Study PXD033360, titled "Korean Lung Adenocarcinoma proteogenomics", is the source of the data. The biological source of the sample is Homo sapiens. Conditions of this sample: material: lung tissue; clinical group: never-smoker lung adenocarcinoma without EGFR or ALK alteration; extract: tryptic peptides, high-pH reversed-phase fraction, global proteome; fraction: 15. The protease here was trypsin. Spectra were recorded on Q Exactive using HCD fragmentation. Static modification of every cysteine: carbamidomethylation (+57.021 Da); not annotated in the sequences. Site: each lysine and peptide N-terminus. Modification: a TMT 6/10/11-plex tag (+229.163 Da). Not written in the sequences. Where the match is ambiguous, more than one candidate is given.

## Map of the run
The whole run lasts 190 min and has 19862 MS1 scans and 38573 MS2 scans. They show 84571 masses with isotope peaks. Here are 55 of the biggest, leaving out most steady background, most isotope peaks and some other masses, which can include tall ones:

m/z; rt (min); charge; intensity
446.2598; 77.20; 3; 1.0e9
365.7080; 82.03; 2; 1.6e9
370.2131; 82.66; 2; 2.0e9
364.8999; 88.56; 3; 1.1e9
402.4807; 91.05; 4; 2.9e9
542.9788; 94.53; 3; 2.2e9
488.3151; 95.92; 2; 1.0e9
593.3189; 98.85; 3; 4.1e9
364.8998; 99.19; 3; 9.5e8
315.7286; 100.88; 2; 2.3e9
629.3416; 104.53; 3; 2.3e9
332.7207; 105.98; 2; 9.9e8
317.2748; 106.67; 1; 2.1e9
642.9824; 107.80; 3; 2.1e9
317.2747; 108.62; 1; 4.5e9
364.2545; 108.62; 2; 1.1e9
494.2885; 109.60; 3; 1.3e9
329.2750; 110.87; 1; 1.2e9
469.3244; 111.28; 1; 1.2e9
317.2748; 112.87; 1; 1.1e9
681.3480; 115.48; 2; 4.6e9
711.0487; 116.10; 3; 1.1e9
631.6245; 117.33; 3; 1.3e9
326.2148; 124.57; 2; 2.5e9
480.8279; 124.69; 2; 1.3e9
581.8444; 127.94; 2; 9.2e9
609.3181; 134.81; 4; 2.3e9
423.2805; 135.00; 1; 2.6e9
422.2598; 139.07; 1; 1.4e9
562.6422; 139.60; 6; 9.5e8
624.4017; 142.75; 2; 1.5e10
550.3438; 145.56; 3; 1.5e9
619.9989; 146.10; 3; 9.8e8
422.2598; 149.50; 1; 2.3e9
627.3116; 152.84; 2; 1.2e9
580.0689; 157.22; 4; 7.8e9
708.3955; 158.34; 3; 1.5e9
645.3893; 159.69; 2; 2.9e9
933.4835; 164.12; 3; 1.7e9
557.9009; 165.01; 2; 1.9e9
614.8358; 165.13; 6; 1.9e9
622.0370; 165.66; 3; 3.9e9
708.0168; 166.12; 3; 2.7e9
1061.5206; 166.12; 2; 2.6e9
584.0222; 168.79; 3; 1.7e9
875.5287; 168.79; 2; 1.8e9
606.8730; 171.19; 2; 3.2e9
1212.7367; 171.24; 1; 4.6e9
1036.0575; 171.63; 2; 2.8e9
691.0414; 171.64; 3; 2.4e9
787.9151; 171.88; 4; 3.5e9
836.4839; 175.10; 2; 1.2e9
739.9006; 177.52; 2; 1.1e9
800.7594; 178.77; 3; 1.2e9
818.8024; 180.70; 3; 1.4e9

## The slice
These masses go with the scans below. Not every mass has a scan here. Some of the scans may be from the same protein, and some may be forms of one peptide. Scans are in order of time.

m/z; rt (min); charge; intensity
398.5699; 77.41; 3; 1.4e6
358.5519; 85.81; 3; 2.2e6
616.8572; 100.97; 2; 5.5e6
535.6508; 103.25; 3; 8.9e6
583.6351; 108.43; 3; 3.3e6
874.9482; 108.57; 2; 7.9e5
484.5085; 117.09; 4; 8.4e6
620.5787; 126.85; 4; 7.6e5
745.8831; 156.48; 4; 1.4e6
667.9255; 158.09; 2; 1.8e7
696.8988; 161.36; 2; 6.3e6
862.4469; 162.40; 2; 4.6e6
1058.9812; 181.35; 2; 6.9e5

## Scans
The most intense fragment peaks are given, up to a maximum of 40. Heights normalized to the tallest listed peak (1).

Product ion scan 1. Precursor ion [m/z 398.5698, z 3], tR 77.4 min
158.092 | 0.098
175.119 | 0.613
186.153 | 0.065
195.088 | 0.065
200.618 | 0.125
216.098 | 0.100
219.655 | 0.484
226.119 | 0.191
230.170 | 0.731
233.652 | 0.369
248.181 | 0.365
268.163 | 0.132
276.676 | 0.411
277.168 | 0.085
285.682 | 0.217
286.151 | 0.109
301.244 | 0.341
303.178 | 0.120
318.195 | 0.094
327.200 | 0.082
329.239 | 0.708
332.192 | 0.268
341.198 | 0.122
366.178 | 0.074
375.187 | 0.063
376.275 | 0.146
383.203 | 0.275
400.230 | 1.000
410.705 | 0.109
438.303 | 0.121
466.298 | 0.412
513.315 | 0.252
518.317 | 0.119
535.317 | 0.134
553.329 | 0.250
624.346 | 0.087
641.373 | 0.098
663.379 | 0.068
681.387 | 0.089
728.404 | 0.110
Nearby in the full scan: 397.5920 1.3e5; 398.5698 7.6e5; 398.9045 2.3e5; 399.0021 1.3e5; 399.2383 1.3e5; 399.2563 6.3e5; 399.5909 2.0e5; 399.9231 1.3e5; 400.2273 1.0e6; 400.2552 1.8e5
Top hit: VHSQIPQR
Confidence: 99%
Peaks accounted for: 158.092 (y1-NH3), 175.119 (y1), 200.618 (y3++), 216.098 (SQ internal), 226.119 (PQ internal), 230.170 (intact tag), 233.652 (b2++), 268.163 (b3-H2O++), 277.168 (b3++), 286.151 (y2-NH3), 301.244 (a1), 303.178 (y2), 329.239 (b1), 332.192 (b4-H2O++), 341.198 (b4++), 383.203 (y3-NH3), 400.230 (y3), 438.303 (a2), 466.298 (b2), 513.315 (y4), 535.317 (b3-H2O), 553.329 (b3), 624.346 (y5-NH3), 641.373 (y5), 663.379 (b4-H2O), 681.387 (b4), 728.404 (y6)

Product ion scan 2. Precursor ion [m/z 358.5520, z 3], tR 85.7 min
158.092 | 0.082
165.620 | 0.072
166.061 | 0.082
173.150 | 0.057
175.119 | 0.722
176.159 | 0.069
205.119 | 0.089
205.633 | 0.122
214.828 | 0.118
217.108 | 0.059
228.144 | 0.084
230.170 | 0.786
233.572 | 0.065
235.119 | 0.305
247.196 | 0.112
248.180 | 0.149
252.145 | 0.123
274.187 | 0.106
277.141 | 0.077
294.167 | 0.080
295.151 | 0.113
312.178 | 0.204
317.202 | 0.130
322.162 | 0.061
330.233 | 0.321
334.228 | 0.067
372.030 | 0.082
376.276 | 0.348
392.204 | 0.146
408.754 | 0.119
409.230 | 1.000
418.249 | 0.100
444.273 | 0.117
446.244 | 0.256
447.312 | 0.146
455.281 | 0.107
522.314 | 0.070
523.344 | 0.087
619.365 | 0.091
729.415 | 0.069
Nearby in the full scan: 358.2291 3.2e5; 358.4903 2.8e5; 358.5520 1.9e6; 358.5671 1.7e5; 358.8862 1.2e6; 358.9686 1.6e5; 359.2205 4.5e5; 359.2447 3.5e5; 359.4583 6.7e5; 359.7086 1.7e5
Top hit: QPPLPHR
Confidence: 99%
Peaks accounted for: 158.092 (y1-NH3), 175.119 (y1), 205.119 (y3++), 230.170 (intact tag), 235.119 (PH internal), 294.167 (y2-H2O), 295.151 (y2-NH3), 312.178 (y2), 330.233 (a1), 392.204 (y3-NH3), 409.230 (y3), 455.281 (b2), 522.314 (y4), 619.365 (y5)

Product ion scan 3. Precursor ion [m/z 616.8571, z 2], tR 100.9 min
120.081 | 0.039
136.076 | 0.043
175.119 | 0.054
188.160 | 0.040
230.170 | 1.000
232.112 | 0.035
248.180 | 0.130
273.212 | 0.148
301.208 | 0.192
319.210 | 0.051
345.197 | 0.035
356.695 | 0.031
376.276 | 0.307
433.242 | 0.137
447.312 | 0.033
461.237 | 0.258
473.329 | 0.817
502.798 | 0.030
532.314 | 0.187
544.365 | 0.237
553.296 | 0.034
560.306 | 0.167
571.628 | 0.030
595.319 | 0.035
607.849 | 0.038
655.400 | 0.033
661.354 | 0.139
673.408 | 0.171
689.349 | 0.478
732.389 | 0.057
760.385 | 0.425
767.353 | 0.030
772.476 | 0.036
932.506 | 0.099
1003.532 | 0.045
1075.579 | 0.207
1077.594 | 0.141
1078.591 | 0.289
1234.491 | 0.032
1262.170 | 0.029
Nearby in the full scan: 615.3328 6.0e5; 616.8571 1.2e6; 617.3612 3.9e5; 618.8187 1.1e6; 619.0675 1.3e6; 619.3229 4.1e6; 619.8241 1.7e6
Top hit: ACVEAPK
Confidence: 99%
Peaks accounted for: 230.170 (intact tag), 273.212 (a1), 301.208 (b1), 376.276 (y1), 433.242 (a2), 461.237 (b2), 473.329 (y2), 532.314 (a3), 544.365 (y3), 560.306 (b3), 607.849 (p-H2O++), 655.400 (y4-H2O), 661.354 (a4), 673.408 (y4), 689.349 (b4), 732.389 (a5), 760.385 (b5), 772.476 (y5), 932.506 (y6)

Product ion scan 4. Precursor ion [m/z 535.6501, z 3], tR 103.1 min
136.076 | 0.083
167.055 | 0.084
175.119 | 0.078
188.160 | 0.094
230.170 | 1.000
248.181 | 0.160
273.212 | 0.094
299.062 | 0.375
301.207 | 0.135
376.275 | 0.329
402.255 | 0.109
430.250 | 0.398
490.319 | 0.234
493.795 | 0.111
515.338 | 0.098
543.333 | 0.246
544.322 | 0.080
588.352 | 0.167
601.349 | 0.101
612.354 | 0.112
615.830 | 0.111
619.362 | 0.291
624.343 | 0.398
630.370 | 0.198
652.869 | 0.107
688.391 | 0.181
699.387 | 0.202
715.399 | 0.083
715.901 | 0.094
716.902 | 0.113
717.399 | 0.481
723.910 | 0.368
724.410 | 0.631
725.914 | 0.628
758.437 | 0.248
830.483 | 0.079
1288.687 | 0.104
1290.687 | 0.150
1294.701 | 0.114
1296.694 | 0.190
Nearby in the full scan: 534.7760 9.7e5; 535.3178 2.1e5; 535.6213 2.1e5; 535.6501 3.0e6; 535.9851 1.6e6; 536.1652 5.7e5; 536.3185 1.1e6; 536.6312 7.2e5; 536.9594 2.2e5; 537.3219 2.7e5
Top hit: AEISSIRENK
Confidence: 99%
Peaks accounted for: 230.170 (intact tag), 273.212 (a1), 301.207 (b1), 376.275 (y1), 402.255 (a2), 430.250 (b2), 490.319 (y2), 493.795 (b7++), 515.338 (a3), 543.333 (b3), 588.352 (y8++), 601.349 (y3-H2O), 612.354 (b4-H2O), 619.362 (y3), 630.370 (b4), 652.869 (y9++), 699.387 (b5-H2O), 717.399 (b5), 758.437 (y4-NH3), 830.483 (b6)

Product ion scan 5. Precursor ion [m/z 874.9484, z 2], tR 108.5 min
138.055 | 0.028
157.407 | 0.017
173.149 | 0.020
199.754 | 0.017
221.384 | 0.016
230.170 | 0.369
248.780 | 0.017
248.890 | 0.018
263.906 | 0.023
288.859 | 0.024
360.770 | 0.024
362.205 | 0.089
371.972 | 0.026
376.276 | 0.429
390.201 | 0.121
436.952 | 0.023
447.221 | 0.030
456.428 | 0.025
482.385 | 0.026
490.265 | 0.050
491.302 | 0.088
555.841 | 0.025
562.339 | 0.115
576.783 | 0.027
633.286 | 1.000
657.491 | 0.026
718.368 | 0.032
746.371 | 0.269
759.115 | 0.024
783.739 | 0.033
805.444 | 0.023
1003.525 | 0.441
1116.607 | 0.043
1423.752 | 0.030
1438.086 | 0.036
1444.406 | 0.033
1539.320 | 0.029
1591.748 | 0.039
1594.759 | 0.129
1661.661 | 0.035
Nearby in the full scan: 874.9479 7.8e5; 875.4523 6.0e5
Top hit: CGADIPSQEADK
Confidence: 99%
Peaks accounted for: 230.170 (intact tag), 362.205 (a1), 376.276 (y1), 390.201 (b1), 447.221 (b2), 490.265 (a3), 491.302 (y2), 562.339 (y3), 633.286 (b4), 746.371 (b5), 1003.525 (y7), 1116.607 (y8)

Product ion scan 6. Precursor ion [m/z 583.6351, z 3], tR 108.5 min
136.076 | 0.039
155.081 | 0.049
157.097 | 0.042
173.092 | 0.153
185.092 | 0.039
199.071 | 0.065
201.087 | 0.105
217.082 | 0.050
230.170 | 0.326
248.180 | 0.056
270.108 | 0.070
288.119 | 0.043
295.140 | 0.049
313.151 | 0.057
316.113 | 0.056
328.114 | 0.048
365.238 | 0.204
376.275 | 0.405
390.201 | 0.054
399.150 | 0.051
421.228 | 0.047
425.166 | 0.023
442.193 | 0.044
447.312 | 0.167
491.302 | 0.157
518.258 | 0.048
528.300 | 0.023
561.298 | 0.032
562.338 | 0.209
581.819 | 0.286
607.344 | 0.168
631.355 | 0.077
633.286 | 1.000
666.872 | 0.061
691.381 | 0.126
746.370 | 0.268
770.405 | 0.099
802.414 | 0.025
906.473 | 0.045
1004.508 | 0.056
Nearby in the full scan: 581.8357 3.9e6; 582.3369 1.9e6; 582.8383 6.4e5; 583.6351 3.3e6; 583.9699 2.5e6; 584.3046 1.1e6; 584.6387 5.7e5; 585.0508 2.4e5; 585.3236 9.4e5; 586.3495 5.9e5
Same neutral mass as scan 5, at another charge and at about the same time. The peaks in common include that scan's b1, b4, b5, y1, y2 and y3.
Top hit: CGADIPSQEADK
Confidence: 99%
Peaks accounted for: 157.097 (PS-CO internal), 173.092 (EA-CO internal), 185.092 (PS internal), 201.087 (EA internal), 230.170 (intact tag), 295.140 (PSQ-H2O internal), 313.151 (PSQ internal), 316.113 (EAD internal), 376.275 (y1), 390.201 (b1), 442.193 (PSQE internal), 491.302 (y2), 518.258 (b3), 562.338 (y3), 633.286 (b4), 691.381 (y4), 746.370 (b5), 802.414 (y5-NH3), 906.473 (y6)

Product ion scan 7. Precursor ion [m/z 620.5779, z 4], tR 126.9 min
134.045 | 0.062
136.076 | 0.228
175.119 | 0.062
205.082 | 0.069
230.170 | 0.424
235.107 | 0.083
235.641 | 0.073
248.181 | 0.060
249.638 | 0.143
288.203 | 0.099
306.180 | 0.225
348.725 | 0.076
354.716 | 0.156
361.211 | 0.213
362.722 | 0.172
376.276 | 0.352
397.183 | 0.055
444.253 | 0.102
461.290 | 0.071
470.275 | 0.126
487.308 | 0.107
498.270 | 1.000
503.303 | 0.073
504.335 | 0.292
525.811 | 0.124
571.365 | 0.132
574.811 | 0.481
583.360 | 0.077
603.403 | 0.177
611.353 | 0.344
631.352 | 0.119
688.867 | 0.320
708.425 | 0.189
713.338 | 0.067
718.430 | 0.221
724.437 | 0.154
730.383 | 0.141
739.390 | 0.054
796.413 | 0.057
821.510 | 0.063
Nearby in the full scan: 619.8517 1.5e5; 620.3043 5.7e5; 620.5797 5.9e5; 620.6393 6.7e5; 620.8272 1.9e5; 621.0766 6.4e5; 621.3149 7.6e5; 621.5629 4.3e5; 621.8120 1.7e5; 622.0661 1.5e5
Top hit: MHLLYAVQGQM(ox)DEDVQK
Confidence: 90%
Peaks accounted for: 136.076 (imm(Y)), 230.170 (intact tag), 235.107 (YA internal), 249.638 (b2++), 306.180 (b3++), 361.211 (b1), 362.722 (b4++), 376.276 (y1), 444.253 (b5++), 470.275 (a2), 487.308 (y2-NH3), 498.270 (b2), 504.335 (y2), 583.360 (a3), 603.403 (y3), 611.353 (b3), 718.430 (y4), 724.437 (b4)

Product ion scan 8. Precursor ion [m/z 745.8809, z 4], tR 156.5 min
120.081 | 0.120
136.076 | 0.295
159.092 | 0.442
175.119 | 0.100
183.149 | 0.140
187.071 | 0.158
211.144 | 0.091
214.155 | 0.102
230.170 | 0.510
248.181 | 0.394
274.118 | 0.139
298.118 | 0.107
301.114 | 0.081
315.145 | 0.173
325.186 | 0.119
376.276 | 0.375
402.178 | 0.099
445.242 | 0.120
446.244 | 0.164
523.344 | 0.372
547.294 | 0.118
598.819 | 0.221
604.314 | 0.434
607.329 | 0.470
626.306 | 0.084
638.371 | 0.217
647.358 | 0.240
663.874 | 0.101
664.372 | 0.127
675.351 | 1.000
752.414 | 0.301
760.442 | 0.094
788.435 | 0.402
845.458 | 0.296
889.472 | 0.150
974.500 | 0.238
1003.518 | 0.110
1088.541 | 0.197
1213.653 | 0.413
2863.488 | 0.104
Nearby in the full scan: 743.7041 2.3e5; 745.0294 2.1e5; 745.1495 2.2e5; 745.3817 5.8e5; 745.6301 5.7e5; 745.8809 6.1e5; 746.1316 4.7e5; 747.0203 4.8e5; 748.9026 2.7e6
Top hit: SETGALGENYSWQIPINHNDFK via the M+2 peak
Confidence: 95%
Alternatives: SETGALGENYSWQ(deam)IPINHNDFK via the M+1 peak - 5%
The 1 Da shift has two readings: isotope or deamidation.
Fragments explained for the first candidate: 120.081 (imm(F)), 136.076 (imm(Y)), 159.092 (imm(W)), 183.149 (IP-CO internal), 187.071 (GE internal), 211.144 (IP internal), 230.170 (intact tag), 274.118 (SW internal), 301.114 (GEN internal), 315.145 (WQ internal), 325.186 (PIN internal), 376.276 (y1), 402.178 (SWQ internal), 445.242 (y5++), 446.244 (b2), 523.344 (y2), 547.294 (b3), 598.819 (y8-NH3++), 604.314 (b4), 607.329 (y8++), 638.371 (y3), 647.358 (a5), 663.874 (y9++), 664.372 (y9++ 13C), 675.351 (b5), 752.414 (y4), 760.442 (a6), 788.435 (b6), 845.458 (b7), 889.472 (y5), 974.500 (b8), 1003.518 (y6), 1088.541 (b9), 1213.653 (y8)

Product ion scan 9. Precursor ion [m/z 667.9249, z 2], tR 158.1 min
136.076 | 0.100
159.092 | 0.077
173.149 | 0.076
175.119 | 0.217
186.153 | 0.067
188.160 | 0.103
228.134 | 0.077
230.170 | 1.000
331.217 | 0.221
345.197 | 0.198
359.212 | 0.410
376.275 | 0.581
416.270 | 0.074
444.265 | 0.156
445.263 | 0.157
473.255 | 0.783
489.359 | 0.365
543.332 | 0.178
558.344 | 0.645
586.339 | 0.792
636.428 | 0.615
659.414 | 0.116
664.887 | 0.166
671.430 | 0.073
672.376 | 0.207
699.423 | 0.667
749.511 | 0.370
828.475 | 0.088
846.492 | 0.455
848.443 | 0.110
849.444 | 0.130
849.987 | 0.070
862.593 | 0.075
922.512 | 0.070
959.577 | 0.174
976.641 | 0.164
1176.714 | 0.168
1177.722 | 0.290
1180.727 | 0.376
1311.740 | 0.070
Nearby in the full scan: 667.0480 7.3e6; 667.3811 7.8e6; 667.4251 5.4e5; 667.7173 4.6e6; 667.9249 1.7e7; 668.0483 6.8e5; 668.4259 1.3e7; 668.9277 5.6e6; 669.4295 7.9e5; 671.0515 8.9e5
Top hit: ENIIFLK
Confidence: 99%
Peaks accounted for: 228.134 (NI internal), 230.170 (intact tag), 331.217 (a1), 359.212 (b1), 376.275 (y1), 445.263 (a2), 473.255 (b2), 489.359 (y2), 558.344 (a3), 586.339 (b3), 636.428 (y3), 659.414 (p-NH3++), 671.430 (a4), 699.423 (b4), 749.511 (y4), 828.475 (b5-H2O), 846.492 (b5), 862.593 (y5), 959.577 (b6), 976.641 (y6)

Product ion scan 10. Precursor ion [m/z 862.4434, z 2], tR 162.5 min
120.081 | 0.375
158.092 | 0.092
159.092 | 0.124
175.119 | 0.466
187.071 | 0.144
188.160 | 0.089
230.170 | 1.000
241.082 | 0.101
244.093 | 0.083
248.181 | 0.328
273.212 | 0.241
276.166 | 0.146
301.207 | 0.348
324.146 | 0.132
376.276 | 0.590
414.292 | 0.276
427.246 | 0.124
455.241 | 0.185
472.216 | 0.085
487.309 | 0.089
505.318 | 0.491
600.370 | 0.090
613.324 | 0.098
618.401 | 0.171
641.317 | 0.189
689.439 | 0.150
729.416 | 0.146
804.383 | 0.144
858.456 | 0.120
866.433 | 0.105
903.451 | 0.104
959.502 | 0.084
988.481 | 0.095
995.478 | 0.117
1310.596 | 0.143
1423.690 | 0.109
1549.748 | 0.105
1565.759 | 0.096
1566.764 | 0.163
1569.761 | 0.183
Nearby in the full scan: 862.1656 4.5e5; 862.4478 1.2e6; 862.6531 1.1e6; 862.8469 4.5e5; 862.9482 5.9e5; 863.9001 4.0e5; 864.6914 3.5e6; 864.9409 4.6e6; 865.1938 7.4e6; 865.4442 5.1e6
Top hit: ALWEETSFQLDR
Confidence: 99%
Peaks accounted for: 120.081 (imm(F)), 158.092 (y1-NH3), 159.092 (imm(W)), 175.119 (y1), 230.170 (intact tag), 273.212 (a1), 301.207 (b1), 414.292 (b2), 600.370 (b3), 729.416 (b4), 858.456 (b5), 866.433 (y7), 959.502 (b6), 995.478 (y8), 1310.596 (y10), 1423.690 (y11)

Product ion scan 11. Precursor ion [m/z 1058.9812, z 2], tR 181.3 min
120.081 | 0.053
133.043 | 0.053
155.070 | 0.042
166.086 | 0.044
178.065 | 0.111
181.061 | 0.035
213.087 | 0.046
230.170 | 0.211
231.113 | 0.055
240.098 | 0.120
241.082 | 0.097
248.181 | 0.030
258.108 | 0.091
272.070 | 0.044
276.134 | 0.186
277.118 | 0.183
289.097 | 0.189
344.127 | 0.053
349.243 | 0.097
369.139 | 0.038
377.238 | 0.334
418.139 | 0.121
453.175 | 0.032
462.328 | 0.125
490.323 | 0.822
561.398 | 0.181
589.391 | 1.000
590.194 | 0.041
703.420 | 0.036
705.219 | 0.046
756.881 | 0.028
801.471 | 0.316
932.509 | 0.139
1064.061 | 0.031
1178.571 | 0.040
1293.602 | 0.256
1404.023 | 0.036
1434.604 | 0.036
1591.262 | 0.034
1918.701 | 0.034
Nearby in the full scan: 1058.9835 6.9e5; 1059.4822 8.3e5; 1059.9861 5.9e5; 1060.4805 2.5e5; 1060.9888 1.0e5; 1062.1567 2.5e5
Top hit: FLVPDMMDDICQEQF
Confidence: 99%
Peaks accounted for: 120.081 (imm(F)), 133.043 (imm(C(cam))), 166.086 (y1), 213.087 (PD internal), 230.170 (intact tag), 240.098 (QE-H2O internal), 258.108 (QE internal), 276.134 (y2-H2O), 277.118 (y2-NH3), 289.097 (CQ internal), 344.127 (PDM internal), 349.243 (a1), 377.238 (b1), 418.139 (CQE internal), 462.328 (a2), 490.323 (b2), 561.398 (a3), 589.391 (b3), 590.194 (PDMMD internal), 705.219 (PDMMDD internal), 801.471 (b5), 932.509 (b6), 1178.571 (b8), 1293.602 (b9)

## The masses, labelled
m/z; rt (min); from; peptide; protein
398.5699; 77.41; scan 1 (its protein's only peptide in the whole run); VHSQIPQR; DENND4B (rests on one peptide)
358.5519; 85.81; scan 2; QPPLPHR; KHDRBS1
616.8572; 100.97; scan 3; ACVEAPK; PFAS
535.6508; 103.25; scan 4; AEISSIRENK; RAI14
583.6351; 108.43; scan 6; CGADIPSQEADK; MX2
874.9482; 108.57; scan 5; CGADIPSQEADK; MX2
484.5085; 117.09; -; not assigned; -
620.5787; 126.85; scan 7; MHLLYAVQGQM(ox)DEDVQK; RAI14
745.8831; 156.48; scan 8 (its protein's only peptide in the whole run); SETGALGENYSWQIPINHNDFK via the M+2 peak; PARP9 (rests on one peptide)
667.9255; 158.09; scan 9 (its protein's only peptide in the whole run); ENIIFLK; PARP9 (rests on one peptide)
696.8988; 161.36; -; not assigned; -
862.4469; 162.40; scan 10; ALWEETSFQLDR; PFAS
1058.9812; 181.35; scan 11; FLVPDMMDDICQEQF; KHDRBS1

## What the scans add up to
- Scans 2 and 11: 2 peptides of KH domain-containing, RNA-binding, signal transduction-associated protein 1 (KHDRBS1, Q07666). These scans cover residues 37-43 and 254-268 of its 443 residues.
- Scans 3 and 10: 2 peptides of Phosphoribosylformylglycinamidine synthase (PFAS, O15067). These scans cover residues 501-507 and 1009-1020 of its 1338 residues.
- Scans 4 and 7: 2 peptides of Ankycorbin (RAI14, Q9P0K7). These scans cover residues 314-323 and 948-964 of its 980 residues.
- Scans 8 and 9: 2 peptides of Protein mono-ADP-ribosyltransferase PARP9 (PARP9, Q8IXQ6). These scans cover residues 51-72 and 639-645 of its 854 residues.